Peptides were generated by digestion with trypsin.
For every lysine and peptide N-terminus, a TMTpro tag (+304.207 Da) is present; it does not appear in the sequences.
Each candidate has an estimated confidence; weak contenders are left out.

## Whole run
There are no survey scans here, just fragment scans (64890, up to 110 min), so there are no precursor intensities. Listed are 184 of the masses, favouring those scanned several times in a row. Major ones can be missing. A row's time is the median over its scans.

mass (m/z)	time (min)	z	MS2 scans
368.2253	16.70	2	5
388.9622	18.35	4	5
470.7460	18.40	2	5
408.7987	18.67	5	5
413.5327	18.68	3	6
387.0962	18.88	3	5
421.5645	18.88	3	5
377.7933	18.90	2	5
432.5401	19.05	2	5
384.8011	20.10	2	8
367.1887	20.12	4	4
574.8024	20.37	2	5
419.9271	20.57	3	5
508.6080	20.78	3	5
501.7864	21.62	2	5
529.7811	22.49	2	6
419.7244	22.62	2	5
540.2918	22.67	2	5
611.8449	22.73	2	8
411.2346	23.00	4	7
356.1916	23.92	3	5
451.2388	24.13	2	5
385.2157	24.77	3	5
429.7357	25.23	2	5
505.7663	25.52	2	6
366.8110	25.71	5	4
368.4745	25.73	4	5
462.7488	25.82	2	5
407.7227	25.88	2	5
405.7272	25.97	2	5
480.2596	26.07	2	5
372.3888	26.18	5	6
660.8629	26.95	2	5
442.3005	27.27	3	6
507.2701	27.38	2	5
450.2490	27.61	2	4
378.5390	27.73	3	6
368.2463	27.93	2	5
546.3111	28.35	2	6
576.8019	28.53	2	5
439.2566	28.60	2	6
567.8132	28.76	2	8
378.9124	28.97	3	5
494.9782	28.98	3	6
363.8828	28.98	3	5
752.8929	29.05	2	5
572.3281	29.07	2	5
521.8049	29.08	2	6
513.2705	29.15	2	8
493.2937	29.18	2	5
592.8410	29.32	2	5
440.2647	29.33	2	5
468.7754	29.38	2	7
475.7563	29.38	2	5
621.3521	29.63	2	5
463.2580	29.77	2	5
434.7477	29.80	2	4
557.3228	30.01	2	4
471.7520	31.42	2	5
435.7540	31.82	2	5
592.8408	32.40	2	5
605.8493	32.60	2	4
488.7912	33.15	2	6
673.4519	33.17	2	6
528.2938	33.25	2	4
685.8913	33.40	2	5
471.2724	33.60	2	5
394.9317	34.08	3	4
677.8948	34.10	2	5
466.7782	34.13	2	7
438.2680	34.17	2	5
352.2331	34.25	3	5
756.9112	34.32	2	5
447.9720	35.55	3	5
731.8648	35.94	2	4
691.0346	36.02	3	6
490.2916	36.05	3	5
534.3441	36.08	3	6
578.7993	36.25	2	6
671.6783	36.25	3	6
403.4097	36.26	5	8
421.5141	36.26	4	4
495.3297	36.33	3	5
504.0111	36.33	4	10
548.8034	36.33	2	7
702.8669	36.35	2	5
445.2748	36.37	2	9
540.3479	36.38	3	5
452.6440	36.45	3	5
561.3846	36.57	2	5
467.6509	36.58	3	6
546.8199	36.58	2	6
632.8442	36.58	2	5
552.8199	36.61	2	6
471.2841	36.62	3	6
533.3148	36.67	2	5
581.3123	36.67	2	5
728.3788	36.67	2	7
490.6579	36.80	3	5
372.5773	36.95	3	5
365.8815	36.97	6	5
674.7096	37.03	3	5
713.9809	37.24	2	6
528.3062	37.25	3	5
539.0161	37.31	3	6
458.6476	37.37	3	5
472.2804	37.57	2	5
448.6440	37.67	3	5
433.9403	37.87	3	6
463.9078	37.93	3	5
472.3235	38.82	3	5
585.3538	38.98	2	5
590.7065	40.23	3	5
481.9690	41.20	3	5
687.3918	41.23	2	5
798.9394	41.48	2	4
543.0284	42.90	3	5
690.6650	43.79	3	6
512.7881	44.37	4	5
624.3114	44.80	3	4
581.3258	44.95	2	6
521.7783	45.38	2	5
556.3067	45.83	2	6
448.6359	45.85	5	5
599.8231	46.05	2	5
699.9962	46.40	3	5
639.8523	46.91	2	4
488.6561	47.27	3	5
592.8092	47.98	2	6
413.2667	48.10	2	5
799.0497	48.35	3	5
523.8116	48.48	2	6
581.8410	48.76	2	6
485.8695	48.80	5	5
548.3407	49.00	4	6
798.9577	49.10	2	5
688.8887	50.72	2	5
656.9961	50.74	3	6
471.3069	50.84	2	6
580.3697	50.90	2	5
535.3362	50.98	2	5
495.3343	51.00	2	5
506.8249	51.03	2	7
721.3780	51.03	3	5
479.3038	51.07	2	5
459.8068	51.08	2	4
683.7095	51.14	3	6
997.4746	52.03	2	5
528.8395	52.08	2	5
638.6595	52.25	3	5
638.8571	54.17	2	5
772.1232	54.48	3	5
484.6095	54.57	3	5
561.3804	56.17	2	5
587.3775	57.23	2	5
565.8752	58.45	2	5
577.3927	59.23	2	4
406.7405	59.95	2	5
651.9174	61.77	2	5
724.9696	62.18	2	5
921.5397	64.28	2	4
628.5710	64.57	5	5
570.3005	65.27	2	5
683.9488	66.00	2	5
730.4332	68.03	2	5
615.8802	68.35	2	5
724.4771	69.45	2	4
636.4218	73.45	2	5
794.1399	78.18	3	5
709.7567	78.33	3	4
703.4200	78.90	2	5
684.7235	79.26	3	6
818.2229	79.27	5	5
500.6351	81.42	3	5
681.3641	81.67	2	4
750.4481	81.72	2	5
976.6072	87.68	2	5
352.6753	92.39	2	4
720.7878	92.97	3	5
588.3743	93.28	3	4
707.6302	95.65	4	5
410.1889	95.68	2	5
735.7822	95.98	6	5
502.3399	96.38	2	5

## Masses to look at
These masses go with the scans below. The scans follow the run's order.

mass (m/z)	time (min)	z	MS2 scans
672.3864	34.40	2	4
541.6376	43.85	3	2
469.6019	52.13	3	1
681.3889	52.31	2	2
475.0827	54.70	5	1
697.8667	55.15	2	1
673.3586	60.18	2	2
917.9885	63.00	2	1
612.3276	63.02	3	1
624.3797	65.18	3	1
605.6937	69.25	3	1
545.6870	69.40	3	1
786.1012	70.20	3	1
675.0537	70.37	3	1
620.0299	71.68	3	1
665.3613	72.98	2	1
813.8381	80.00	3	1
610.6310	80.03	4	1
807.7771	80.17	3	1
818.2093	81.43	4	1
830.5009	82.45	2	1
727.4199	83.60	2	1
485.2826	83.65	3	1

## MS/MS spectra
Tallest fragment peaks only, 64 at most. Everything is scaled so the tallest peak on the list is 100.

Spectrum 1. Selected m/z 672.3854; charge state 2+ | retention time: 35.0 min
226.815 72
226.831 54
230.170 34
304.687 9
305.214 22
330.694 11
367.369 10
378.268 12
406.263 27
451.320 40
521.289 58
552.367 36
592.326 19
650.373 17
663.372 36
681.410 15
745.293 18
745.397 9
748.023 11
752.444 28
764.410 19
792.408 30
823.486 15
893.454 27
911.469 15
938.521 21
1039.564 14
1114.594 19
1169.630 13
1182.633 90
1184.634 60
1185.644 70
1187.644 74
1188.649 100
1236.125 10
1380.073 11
Fragment matches: 305.214 (tag ion), 378.268 (a(1)+), 406.263 (b(1)+), 451.320 (y(1)+), 521.289 (b(2)+), 552.367 (y(2)+), 592.326 (b(3)+), 681.410 (y(3)+), 752.444 (y(4)+), 764.410 (a(5)+), 792.408 (b(5)+), 823.486 (y(5)+), 893.454 (b(6)+), 938.521 (y(6)+)
Call: TDAAETK
Conf.: 99%

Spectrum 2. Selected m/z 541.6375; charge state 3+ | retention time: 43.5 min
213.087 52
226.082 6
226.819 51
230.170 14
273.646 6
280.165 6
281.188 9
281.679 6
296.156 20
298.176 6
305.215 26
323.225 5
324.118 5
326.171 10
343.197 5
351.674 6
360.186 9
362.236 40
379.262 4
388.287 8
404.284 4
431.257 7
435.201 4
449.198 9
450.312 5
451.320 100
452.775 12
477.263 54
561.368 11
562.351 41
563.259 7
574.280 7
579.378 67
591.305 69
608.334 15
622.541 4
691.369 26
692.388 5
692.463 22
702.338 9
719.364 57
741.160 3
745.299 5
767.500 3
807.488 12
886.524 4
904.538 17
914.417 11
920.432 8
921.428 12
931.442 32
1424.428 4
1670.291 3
Fragment matches: 213.087 (internal-PD), 281.679 (y(2)-NH3++), 305.215 (tag ion), 326.171 (internal-PDI), 362.236 (b(1)+), 451.320 (y(1)+), 452.775 (y(5)++), 477.263 (b(2)+), 561.368 (y(2)-H2O+), 562.351 (y(2)-NH3+), 574.280 (b(3)-NH3+), 579.378 (y(2)+), 591.305 (b(3)+), 691.369 (a(4)+), 692.463 (y(3)+), 702.338 (b(4)-NH3+), 719.364 (b(4)+), 807.488 (y(4)+), 886.524 (y(5)-H2O+), 904.538 (y(5)+), 914.417 (b(6)-NH3+), 931.442 (b(6)+)
Call: GN(+0.98)NQPDIQK
Conf.: 98%

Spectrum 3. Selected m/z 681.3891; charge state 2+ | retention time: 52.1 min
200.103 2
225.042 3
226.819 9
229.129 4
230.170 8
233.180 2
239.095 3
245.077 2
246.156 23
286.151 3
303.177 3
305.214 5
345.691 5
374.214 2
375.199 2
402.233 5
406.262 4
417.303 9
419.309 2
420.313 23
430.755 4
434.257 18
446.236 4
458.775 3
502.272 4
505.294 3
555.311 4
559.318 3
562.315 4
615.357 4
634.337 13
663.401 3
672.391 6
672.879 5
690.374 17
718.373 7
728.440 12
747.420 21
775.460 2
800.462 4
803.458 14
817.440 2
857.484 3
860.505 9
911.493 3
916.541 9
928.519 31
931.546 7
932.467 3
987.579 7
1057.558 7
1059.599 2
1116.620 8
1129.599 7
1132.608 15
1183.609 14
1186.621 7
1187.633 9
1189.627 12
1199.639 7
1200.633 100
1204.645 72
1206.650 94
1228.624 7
Fragment matches: 229.129 (y(2)-NH3+), 246.156 (y(2)+), 305.214 (tag ion), 375.199 (y(3)+), 406.262 (a(1)+), 434.257 (b(1)+), 446.236 (y(4)+), 559.318 (y(5)+), 562.315 (b(2)+), 672.879 (parent-NH3++), 690.374 (b(3)+), 775.460 (a(4)+), 800.462 (y(7)+), 803.458 (b(4)+), 911.493 (y(8)-NH3+), 916.541 (b(5)+), 928.519 (y(8)+), 987.579 (b(6)+), 1116.620 (b(7)+)
Call: EQQLLAEAR
Conf.: 99%
Probably co-isolated: EAEIIAQAGR, charge 2, m/z 681.39; its peaks: 303.177 (y(3)+), 502.272 (y(5)+), 505.294 (b(2)+), 615.357 (y(6)+), 634.337 (b(3)+), 728.440 (y(7)+), 747.420 (b(4)+), 857.484 (y(8)+), 860.505 (b(5)+), 931.546 (b(6)+), 1059.599 (b(7)+)

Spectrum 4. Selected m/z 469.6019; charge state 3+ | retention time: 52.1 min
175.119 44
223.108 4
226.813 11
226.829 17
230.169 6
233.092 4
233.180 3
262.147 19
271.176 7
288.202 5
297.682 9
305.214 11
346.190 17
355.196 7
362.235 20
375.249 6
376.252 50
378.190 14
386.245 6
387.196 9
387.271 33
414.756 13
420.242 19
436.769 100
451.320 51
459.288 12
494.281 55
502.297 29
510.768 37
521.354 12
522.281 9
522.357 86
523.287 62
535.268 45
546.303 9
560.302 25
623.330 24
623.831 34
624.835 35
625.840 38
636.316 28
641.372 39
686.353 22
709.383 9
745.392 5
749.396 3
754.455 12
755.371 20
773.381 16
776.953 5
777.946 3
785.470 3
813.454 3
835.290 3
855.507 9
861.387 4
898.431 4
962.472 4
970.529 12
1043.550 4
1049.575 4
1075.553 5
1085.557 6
Fragment matches: 175.119 (y(1)+), 271.176 (y(2)-NH3+), 288.202 (y(2)+), 305.214 (tag ion), 386.245 (y(6)++), 387.271 (y(3)+), 420.242 (b(1)+), 436.769 (y(7)++), 494.281 (y(8)++), 502.297 (y(4)+), 510.768 (b(6)++), 535.268 (b(2)+), 560.302 (b(7)++), 636.316 (b(3)+), 641.372 (y(5)-NH3+), 749.396 (b(4)+), 754.455 (y(6)-NH3+), 855.507 (y(7)-NH3+), 970.529 (y(8)-NH3+)
Call: DDTIRDVIR
Conf.: 99%

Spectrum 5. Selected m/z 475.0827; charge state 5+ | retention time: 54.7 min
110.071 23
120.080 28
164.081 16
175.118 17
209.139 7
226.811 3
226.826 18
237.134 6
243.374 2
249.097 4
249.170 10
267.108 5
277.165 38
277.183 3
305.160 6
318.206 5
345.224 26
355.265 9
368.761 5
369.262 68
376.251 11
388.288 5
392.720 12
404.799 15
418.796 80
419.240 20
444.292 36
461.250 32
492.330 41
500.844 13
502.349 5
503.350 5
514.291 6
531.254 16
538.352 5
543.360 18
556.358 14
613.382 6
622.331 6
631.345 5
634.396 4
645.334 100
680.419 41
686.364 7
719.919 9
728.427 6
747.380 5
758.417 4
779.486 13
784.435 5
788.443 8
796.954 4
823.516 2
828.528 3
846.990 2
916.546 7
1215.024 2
Fragment matches: 110.071 (imm. H), 120.080 (imm. F), 175.118 (y(1)+), 209.139 (internal-HV-CO), 237.134 (internal-HV), 249.097 (internal-EH-H2O), 267.108 (internal-EH), 345.224 (y(3)+), 369.262 (b(1)++), 418.796 (b(2)++), 444.292 (y(4)+), 492.330 (b(3)++), 514.291 (y(9)-H2O++), 543.360 (y(5)+), 556.358 (b(4)++), 613.382 (b(5)++), 622.331 (y(11)-NH3++), 680.419 (y(6)+), 686.364 (y(12)-NH3++), 728.427 (b(7)++), 779.486 (y(7)+), 788.443 (b(8)-NH3++), 796.954 (b(8)++), 916.546 (y(8)+)
Call: KVFQNTEHVHVVGLR
Conf.: 99%

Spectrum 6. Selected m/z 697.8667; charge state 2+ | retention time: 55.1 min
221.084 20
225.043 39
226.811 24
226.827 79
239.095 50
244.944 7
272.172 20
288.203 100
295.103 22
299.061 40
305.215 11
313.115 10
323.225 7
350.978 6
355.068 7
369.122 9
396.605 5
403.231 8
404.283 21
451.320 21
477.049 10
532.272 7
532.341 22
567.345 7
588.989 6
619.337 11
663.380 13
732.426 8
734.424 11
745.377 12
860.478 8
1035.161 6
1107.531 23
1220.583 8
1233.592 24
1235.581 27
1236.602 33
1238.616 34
Fragment matches: 288.203 (y(2)+), 305.215 (tag ion), 403.231 (y(3)+), 404.283 (b(1)+), 532.272 (y(4)+), 532.341 (b(2)+), 663.380 (b(3)+), 734.424 (b(4)+), 1107.531 (b(7)+)
Call: VQMAEEDLR
Conf.: 99%

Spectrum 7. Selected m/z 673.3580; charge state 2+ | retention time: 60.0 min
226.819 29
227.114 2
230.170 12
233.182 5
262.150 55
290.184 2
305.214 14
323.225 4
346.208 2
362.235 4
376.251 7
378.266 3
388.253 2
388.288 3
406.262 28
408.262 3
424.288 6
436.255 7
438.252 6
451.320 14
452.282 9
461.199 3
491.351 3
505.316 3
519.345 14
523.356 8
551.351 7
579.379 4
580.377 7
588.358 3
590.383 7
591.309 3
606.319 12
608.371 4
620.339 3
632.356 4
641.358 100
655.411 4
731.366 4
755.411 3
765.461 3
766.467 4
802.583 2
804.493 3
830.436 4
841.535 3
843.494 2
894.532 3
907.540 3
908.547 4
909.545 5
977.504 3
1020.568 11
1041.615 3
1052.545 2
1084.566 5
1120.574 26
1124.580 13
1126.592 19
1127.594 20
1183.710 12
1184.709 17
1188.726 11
Fragment matches: 262.150 (y(2)+), 305.214 (tag ion), 424.288 (a(1)+), 452.282 (b(1)+), 461.199 (y(4)-NH3+), 523.356 (a(2)+), 551.351 (b(2)+), 580.377 (a(3)+), 591.309 (y(5)+), 608.371 (b(3)+), 641.358 (parent-CH4SO++), 731.366 (y(7)-CH4SO+), 755.411 (b(4)+), 804.493 (b(5)-CH4SO+), 830.436 (y(8)-CH4SO+), 1020.568 (b(7)-CH4SO+), 1084.566 (b(7)+)
Call: FVGM(+15.99)LTDSR
Conf.: 98%

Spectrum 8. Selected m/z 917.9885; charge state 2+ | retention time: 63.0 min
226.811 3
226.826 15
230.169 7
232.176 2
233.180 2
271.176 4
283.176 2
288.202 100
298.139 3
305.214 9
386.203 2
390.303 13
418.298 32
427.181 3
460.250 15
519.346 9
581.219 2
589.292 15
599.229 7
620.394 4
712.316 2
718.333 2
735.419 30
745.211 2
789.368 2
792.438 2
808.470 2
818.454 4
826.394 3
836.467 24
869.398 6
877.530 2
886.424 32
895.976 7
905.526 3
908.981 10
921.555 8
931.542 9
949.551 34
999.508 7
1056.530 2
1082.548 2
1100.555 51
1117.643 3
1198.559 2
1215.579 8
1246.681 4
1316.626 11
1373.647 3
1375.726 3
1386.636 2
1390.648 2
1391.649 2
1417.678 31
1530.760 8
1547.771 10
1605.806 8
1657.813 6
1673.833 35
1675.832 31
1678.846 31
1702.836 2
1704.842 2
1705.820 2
Fragment matches: 271.176 (y(2)-NH3+), 288.202 (y(2)+), 298.139 (internal-PAE), 305.214 (tag ion), 386.203 (y(3)-NH3+), 390.303 (a(1)+), 418.298 (b(1)+), 427.181 (internal-PAEE), 460.250 (y(4)+), 519.346 (b(2)+), 589.292 (y(5)+), 599.229 (internal-PAEEGD), 620.394 (b(3)+), 718.333 (y(6)+), 735.419 (b(4)+), 789.368 (y(7)+), 808.470 (a(5)+), 818.454 (b(5)-H2O+), 836.467 (b(5)+), 869.398 (y(8)-NH3+), 886.424 (y(8)+), 908.981 (parent-H2O++), 921.555 (a(6)+), 931.542 (b(6)-H2O+), 949.551 (b(6)+), 999.508 (y(9)+), 1082.548 (y(10)-H2O+), 1100.555 (y(10)+), 1117.643 (b(8)+), 1198.559 (y(11)-NH3+), 1215.579 (y(11)+), 1246.681 (b(9)+), 1316.626 (y(12)+), 1375.726 (b(10)+), 1417.678 (y(13)+), 1547.771 (b(12)+)
Call: LTTDTLPAEEGDLR
Conf.: 99%

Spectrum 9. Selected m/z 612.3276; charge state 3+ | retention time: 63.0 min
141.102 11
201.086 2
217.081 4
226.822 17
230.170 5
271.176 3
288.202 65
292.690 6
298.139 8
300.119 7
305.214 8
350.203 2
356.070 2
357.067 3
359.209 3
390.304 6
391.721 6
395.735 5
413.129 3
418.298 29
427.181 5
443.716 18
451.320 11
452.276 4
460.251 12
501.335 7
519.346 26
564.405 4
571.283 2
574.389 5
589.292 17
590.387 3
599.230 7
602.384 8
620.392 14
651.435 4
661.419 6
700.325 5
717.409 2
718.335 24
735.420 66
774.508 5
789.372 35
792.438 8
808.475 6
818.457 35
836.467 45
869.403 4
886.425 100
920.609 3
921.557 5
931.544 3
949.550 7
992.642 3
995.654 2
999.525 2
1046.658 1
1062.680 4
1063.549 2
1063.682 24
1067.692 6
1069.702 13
Same neutral mass as scan 8, at another charge and at about the same time. Shared peaks include that scan's b(5)+, b(6)+, y(2)+, y(4)+, y(5)+, y(6)+, y(7)+ and y(8)+.
Fragment matches: 201.086 (internal-AE), 217.081 (internal-TD), 271.176 (y(2)-NH3+), 288.202 (y(2)+), 298.139 (internal-PAE), 305.214 (tag ion), 390.304 (a(1)+), 418.298 (b(1)+), 427.181 (internal-PAEE), 443.716 (y(8)++), 460.251 (y(4)+), 501.335 (b(2)-H2O+), 519.346 (b(2)+), 571.283 (y(5)-H2O+), 589.292 (y(5)+), 599.230 (internal-PAEEGD), 602.384 (b(3)-H2O+), 620.392 (b(3)+), 700.325 (y(6)-H2O+), 717.409 (b(4)-H2O+), 718.335 (y(6)+), 735.420 (b(4)+), 789.372 (y(7)+), 808.475 (a(5)+), 818.457 (b(5)-H2O+), 836.467 (b(5)+), 869.403 (y(8)-NH3+), 886.425 (y(8)+), 921.557 (a(6)+), 931.544 (b(6)-H2O+), 949.550 (b(6)+)
Call: LTTDTLPAEEGDLR
Conf.: 99%

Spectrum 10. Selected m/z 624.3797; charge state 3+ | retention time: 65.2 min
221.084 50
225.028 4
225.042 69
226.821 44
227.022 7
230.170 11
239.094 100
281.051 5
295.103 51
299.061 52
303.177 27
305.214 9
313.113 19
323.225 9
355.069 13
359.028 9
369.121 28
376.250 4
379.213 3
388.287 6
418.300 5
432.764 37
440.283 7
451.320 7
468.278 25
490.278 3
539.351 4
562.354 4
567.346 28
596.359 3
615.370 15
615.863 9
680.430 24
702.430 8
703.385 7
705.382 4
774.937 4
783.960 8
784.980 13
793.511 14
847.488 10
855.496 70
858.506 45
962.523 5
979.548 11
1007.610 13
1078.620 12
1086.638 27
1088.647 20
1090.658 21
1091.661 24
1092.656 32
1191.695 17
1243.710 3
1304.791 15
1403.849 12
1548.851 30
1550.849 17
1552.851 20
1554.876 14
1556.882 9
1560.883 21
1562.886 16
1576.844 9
Fragment matches: 303.177 (y(2)+), 305.214 (tag ion), 432.764 (y(4)++), 440.283 (a(1)+), 468.278 (b(1)+), 490.278 (y(5)++), 539.351 (a(2)+), 567.346 (b(2)+), 596.359 (y(7)++), 680.430 (b(3)+), 702.430 (y(9)++), 784.980 (b(8)++), 793.511 (b(4)+), 847.488 (y(4)-NH3+), 962.523 (y(5)-NH3+), 979.548 (y(5)+), 1007.610 (b(6)+), 1078.620 (y(6)+), 1191.695 (y(7)+), 1304.791 (y(8)+), 1403.849 (y(9)+)
Call: YVILVDKEQR
Conf.: 99%

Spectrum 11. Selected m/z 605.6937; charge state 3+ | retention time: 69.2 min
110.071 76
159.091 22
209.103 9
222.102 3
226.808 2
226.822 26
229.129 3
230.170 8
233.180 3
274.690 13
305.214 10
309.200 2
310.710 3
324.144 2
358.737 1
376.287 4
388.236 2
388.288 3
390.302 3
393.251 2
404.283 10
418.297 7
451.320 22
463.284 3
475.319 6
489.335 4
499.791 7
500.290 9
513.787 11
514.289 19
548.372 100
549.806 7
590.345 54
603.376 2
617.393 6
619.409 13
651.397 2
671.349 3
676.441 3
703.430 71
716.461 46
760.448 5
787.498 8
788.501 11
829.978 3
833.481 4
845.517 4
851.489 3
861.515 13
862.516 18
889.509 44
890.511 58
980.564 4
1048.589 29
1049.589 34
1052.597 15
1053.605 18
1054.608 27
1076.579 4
Fragment matches: none made
Call: unidentified

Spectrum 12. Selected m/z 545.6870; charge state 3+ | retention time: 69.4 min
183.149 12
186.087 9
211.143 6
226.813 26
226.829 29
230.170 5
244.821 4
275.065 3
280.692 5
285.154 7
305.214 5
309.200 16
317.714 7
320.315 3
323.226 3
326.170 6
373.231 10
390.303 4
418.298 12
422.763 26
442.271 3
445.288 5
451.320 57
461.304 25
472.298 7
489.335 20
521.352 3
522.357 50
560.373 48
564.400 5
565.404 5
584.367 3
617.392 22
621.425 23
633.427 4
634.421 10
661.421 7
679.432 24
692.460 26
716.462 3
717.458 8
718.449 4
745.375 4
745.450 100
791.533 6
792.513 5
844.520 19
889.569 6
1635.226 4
Fragment matches: 186.087 (internal-GQ), 285.154 (internal-VGQ), 305.214 (tag ion), 451.320 (y(1)+), 461.304 (b(2)+), 522.357 (y(2)+), 560.373 (b(3)+), 617.392 (b(4)+), 621.425 (y(3)+), 692.460 (y(4)+), 717.458 (a(5)+), 745.450 (b(5)+), 791.533 (y(5)+), 844.520 (b(6)+)
Call: GVVGQVVAVAK
Conf.: 99%

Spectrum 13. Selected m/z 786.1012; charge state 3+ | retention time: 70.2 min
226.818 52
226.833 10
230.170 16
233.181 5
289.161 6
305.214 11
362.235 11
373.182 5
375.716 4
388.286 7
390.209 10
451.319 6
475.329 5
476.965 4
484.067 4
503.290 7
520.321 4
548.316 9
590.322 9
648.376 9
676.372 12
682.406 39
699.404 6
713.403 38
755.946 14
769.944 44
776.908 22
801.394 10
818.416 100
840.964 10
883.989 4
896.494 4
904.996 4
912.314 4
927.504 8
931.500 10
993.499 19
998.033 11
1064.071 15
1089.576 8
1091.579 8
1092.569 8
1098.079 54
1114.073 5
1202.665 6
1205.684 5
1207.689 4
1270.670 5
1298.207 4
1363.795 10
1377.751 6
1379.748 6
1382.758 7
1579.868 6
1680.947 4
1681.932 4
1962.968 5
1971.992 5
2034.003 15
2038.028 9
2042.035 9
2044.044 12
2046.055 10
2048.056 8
Fragment matches: 289.161 (y(3)+), 305.214 (tag ion), 362.235 (b(1)+), 373.182 (y(4)-NH3+), 390.209 (y(4)+), 503.290 (y(5)+), 520.321 (a(2)+), 548.316 (b(2)+), 590.322 (y(6)+), 648.376 (a(3)+), 676.372 (b(3)+), 682.406 (y(10)++), 713.403 (b(7)++), 769.944 (b(8)++), 801.394 (y(8)-NH3+), 818.416 (y(8)+), 840.964 (y(13)++), 883.989 (b(10)++), 896.494 (y(14)-NH3++), 904.996 (y(14)++), 927.504 (b(11)++), 931.500 (y(9)+), 993.499 (b(6)+), 998.033 (y(15)++), 1091.579 (b(15)++), 1363.795 (y(10)+), 1579.868 (y(12)+), 1680.947 (y(13)+)
Call: GWQTTDKIPMSITGGR
Conf.: 99%

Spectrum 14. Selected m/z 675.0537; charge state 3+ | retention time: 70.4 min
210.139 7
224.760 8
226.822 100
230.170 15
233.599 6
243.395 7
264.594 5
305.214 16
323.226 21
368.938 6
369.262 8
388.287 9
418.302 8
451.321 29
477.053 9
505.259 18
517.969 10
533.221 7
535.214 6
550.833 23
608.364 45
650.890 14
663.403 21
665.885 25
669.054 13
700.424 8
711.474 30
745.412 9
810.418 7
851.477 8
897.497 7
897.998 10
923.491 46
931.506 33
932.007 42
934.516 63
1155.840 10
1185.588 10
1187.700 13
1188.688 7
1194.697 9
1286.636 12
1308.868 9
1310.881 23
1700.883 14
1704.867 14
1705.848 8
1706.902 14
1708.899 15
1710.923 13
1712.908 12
Fragment matches: 305.214 (tag ion), 369.262 (b(1)++), 550.833 (b(4)++), 650.890 (b(6)++), 669.054 (parent-H2O+++), 700.424 (b(7)++), 851.477 (b(10)++), 923.491 (y(8)+), 1185.588 (y(10)+), 1286.636 (y(11)+)
Call: KTFDLSVTNSFR
Conf.: 99%

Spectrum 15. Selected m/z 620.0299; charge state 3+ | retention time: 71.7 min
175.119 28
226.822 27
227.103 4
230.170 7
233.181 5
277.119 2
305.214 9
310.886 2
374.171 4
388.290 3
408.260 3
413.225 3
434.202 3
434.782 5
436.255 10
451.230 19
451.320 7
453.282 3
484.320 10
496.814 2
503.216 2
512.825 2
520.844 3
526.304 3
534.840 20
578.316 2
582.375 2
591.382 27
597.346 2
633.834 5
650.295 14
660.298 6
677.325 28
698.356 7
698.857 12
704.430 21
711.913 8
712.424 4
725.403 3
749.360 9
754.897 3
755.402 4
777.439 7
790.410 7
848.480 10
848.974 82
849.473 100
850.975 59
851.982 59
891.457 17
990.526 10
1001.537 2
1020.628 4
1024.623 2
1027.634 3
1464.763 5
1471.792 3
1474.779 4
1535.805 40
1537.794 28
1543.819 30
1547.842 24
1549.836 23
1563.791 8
Fragment matches: 175.119 (y(1)+), 305.214 (tag ion), 374.171 (internal-PEF), 408.260 (a(1)+), 434.202 (y(3)-NH3+), 434.782 (b(2)++), 436.255 (b(1)+), 451.230 (y(3)+), 484.320 (b(3)++), 503.216 (internal-PEFE), 534.840 (b(4)++), 582.375 (b(5)-H2O++), 591.382 (b(5)++), 660.298 (y(5)-NH3+), 677.325 (y(5)+), 704.430 (b(7)++), 711.913 (y(9)++), 790.410 (y(6)+), 891.457 (y(7)+), 990.526 (y(8)+)
Call: MKVTLPEFER
Conf.: 99%

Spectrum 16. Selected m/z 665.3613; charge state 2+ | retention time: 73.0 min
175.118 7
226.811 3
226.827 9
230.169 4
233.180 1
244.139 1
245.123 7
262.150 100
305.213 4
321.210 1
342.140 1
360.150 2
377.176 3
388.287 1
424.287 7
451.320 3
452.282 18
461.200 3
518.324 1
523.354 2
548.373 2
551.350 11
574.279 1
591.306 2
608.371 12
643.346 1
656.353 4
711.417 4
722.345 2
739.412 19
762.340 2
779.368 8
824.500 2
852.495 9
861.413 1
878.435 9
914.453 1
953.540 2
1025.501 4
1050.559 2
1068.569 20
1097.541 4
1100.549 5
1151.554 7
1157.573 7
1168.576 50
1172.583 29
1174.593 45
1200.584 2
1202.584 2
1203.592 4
Compared with scan 7, this peptide measures about 15.99 Da lighter. Shared peaks include that scan's b(1)+, b(2)+, b(3)+, y(2)+ and y(5)+. Moved by the same mass: scan 7's b(4)+ to 739.412, b(7)+ to 1068.569.
Fragment matches: 175.118 (y(1)+), 244.139 (y(2)-H2O+), 245.123 (y(2)-NH3+), 262.150 (y(2)+), 305.213 (tag ion), 360.150 (y(3)-NH3+), 377.176 (y(3)+), 424.287 (a(1)+), 452.282 (b(1)+), 461.200 (y(4)-NH3+), 523.354 (a(2)+), 551.350 (b(2)+), 574.279 (y(5)-NH3+), 591.306 (y(5)+), 608.371 (b(3)+), 656.353 (parent-H2O++), 711.417 (a(4)+), 722.345 (y(6)+), 739.412 (b(4)+), 762.340 (y(7)-NH3+), 779.368 (y(7)+), 824.500 (a(5)+), 852.495 (b(5)+), 861.413 (y(8)-NH3+), 878.435 (y(8)+), 953.540 (b(6)+), 1050.559 (b(7)-H2O+), 1068.569 (b(7)+)
Call: FVGMLTDSR
Conf.: 99%

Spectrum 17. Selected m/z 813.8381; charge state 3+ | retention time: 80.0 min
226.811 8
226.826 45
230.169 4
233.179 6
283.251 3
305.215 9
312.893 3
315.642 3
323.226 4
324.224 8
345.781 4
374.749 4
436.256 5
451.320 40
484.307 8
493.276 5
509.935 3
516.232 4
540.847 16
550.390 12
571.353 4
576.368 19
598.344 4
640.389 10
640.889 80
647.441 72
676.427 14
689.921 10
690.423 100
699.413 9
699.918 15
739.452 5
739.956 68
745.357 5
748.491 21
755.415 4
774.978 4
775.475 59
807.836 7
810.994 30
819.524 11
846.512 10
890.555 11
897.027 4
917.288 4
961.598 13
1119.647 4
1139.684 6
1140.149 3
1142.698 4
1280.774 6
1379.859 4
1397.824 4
Fragment matches: 305.215 (tag ion), 324.224 (y(3)++), 374.749 (y(4)++), 451.320 (y(1)+), 484.307 (b(3)++), 540.847 (b(4)++), 550.390 (y(2)+), 576.368 (b(5)++), 640.889 (b(6)++), 647.441 (y(3)+), 690.423 (b(7)++), 739.956 (b(8)++), 748.491 (y(4)+), 775.475 (b(9)++), 807.836 (parent-H2O+++), 810.994 (b(10)++), 819.524 (y(5)+), 846.512 (b(11)++), 890.555 (y(6)+), 897.027 (b(12)++), 961.598 (y(7)+), 1142.698 (y(9)-NH3+), 1280.774 (b(6)+)
Call: TKELAEVVAAATPVK
Conf.: 99%

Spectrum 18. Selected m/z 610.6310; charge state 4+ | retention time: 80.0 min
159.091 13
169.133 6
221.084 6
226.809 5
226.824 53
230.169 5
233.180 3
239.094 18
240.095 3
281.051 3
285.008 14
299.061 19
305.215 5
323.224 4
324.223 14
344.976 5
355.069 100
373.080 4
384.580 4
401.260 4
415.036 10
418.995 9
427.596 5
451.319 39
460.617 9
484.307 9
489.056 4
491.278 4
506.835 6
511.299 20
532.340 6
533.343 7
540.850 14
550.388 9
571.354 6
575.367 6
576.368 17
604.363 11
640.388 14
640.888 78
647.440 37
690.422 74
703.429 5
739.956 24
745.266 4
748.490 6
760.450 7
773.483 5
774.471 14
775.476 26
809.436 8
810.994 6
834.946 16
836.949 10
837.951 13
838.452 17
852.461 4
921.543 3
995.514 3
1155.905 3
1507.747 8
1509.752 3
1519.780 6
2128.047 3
Same neutral mass as scan 17, in a different charge state and at about the same time. Shared peaks include that scan's b(8)++, b(9)++, b(10)++, y(1)+, y(2)+, y(3)+, y(3)++ and y(4)+.
Fragment matches: 305.215 (tag ion), 324.223 (y(3)++), 401.260 (y(5)-H2O++), 451.319 (y(1)+), 484.307 (b(3)++), 532.340 (b(4)-NH3++), 540.850 (b(4)++), 550.388 (y(2)+), 576.368 (b(5)++), 640.888 (b(6)++), 647.440 (y(3)+), 690.422 (b(7)++), 739.956 (b(8)++), 748.490 (y(4)+), 775.476 (b(9)++), 810.994 (b(10)++)
Call: TKELAEVVAAATPVK
Conf.: 99%

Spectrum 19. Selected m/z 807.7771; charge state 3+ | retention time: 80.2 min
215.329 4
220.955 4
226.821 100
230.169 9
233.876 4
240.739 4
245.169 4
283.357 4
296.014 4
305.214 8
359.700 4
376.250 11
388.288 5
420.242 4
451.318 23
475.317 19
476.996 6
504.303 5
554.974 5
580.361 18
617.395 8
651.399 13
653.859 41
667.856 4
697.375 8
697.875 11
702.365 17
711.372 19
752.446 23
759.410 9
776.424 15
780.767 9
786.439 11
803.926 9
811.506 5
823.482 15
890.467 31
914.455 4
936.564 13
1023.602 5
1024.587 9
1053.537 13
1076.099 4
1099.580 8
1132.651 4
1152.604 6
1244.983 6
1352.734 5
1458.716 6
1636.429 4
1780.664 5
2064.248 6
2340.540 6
Fragment matches: 305.214 (tag ion), 376.250 (b(1)+), 451.318 (y(1)+), 475.317 (b(2)+), 580.361 (y(2)+), 651.399 (y(3)+), 752.446 (y(4)+), 776.424 (b(4)+), 786.439 (parent-CH4SO+++), 823.482 (y(5)+), 890.467 (b(5)+), 936.564 (y(6)+), 1023.602 (y(7)+), 1053.537 (b(6)+), 1152.604 (b(7)+)
Call: AVWDNYVM(+15.99)VSLATAEK
Conf.: 90%

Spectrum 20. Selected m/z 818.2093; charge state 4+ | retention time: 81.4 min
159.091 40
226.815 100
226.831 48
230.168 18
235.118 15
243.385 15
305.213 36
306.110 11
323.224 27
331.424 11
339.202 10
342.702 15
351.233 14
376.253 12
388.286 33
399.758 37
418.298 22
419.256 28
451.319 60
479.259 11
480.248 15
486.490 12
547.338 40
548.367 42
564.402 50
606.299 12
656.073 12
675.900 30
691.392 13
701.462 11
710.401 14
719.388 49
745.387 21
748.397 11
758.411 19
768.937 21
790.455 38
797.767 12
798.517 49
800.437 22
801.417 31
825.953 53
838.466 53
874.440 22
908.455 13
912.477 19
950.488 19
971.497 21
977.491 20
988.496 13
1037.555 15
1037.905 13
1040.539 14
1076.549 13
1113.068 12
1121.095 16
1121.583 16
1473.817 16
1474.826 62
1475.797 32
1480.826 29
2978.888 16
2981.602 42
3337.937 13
Fragment matches: 305.213 (tag ion), 351.233 (y(3)++), 399.758 (y(4)++), 419.256 (b(1)+), 451.319 (y(1)+), 564.402 (y(2)+), 675.900 (b(7)++), 701.462 (y(3)+), 768.937 (b(9)++), 798.517 (y(4)+), 825.953 (b(10)++), 1040.539 (b(14)-NH3++), 1121.583 (b(15)-H2O++)
Call: NPPAAYKGENPFDSYVLPHLK
Conf.: 90%

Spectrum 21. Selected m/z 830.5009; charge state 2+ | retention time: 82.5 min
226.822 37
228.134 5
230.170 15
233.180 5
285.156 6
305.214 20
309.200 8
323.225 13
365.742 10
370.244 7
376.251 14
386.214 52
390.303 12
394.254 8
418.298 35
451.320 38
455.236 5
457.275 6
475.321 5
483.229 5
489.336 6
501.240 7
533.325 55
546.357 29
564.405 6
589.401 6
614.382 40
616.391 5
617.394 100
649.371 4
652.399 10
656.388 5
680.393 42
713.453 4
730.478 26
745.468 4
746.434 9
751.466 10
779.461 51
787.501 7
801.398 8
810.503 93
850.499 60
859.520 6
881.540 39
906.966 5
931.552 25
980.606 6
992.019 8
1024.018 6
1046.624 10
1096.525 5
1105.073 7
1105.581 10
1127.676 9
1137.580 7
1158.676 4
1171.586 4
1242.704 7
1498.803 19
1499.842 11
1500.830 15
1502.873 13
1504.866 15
Fragment matches: 305.214 (tag ion), 390.303 (a(1)+), 418.298 (b(1)+), 451.320 (y(1)+), 533.325 (b(2)+), 614.382 (y(2)+), 652.399 (a(3)+), 680.393 (b(3)+), 713.453 (y(3)+), 751.466 (a(4)+), 779.461 (b(4)+), 810.503 (y(4)+), 850.499 (b(5)+), 881.540 (y(5)+), 980.606 (y(6)+), 1046.624 (b(7)+), 1127.676 (y(7)+), 1242.704 (y(8)+)
Call: LDFVAPVYK
Conf.: 99%

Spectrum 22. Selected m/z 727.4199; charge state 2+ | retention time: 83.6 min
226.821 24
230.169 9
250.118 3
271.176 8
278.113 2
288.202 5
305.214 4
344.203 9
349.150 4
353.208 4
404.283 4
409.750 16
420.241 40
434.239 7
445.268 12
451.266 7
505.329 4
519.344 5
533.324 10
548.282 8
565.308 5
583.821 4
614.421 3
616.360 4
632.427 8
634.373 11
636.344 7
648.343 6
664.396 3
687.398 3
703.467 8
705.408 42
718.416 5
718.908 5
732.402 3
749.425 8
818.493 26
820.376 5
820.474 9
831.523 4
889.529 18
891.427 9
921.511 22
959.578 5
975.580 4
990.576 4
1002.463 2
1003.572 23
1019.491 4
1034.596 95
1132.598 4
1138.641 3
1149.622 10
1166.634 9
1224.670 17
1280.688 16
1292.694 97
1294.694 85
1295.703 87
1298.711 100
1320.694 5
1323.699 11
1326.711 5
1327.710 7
Fragment matches: 271.176 (y(2)-NH3+), 288.202 (y(2)+), 305.214 (tag ion), 349.150 (internal-ANY), 420.241 (b(1)+), 434.239 (y(3)-NH3+), 451.266 (y(3)+), 505.329 (a(2)+), 533.324 (b(2)+), 548.282 (y(4)-NH3+), 565.308 (y(4)+), 616.360 (b(3)-H2O+), 634.373 (b(3)+), 636.344 (y(5)+), 687.398 (b(4)-H2O+), 705.408 (b(4)+), 718.416 (parent-H2O++), 718.908 (parent-NH3++), 732.402 (y(6)-NH3+), 749.425 (y(6)+), 818.493 (b(5)+), 889.529 (b(6)+), 921.511 (y(8)+), 975.580 (a(7)+), 1003.572 (b(7)+), 1034.596 (y(9)+), 1138.641 (a(8)+), 1166.634 (b(8)+)
Call: DITALANYLR
Conf.: 99%

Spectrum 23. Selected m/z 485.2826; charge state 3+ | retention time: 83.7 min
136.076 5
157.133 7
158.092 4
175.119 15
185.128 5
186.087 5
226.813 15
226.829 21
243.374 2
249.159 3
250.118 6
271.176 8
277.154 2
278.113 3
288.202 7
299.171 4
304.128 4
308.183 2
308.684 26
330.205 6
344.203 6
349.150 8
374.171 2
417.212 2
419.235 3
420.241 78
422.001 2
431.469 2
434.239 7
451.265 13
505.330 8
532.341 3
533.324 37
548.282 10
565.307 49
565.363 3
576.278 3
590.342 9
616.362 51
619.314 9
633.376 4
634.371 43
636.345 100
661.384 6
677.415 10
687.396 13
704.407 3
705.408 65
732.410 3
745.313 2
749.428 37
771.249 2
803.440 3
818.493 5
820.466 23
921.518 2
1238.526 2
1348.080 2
The same neutral mass as scan 22, at another charge and at about the same time. Recurring here: scan 22's b(4)+, b(5)+, y(2)+, y(3)+, y(4)+, y(5)+, y(6)+ and y(8)+.
Fragment matches: 136.076 (imm. Y), 157.133 (internal-AL-CO), 158.092 (y(1)-NH3+), 175.119 (y(1)+), 185.128 (internal-AL), 186.087 (internal-AN), 249.159 (internal-YL-CO), 250.118 (internal-NY-CO), 271.176 (y(2)-NH3+), 277.154 (internal-YL), 278.113 (internal-NY), 288.202 (y(2)+), 299.171 (internal-LAN), 349.150 (internal-ANY), 420.241 (b(1)+), 434.239 (y(3)-NH3+), 451.265 (y(3)+), 505.330 (a(2)+), 533.324 (b(2)+), 548.282 (y(4)-NH3+), 565.307 (y(4)+), 616.362 (b(3)-H2O+), 619.314 (y(5)-NH3+), 634.371 (b(3)+), 636.345 (y(5)+), 677.415 (a(4)+), 687.396 (b(4)-H2O+), 705.408 (b(4)+), 749.428 (y(6)+), 803.440 (y(7)-NH3+), 818.493 (b(5)+), 820.466 (y(7)+), 921.518 (y(8)+)
Call: DITALANYLR
Conf.: 99%

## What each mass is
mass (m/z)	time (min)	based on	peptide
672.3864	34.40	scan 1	TDAAETK
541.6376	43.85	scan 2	GN(+0.98)NQPDIQK
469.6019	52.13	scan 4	DDTIRDVIR
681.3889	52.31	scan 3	EQQLLAEAR
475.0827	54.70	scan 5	KVFQNTEHVHVVGLR
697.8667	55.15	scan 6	VQMAEEDLR
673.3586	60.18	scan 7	FVGM(+15.99)LTDSR
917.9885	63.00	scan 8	LTTDTLPAEEGDLR
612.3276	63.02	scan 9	LTTDTLPAEEGDLR
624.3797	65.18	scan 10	YVILVDKEQR
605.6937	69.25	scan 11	unknown
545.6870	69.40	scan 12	GVVGQVVAVAK
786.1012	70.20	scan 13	GWQTTDKIPMSITGGR
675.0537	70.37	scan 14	KTFDLSVTNSFR
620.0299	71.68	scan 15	MKVTLPEFER
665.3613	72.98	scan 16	FVGMLTDSR
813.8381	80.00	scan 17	TKELAEVVAAATPVK
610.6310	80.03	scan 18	TKELAEVVAAATPVK
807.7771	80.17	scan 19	AVWDNYVM(+15.99)VSLATAEK
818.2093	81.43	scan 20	NPPAAYKGENPFDSYVLPHLK
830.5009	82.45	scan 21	LDFVAPVYK
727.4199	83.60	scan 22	DITALANYLR
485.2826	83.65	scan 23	DITALANYLR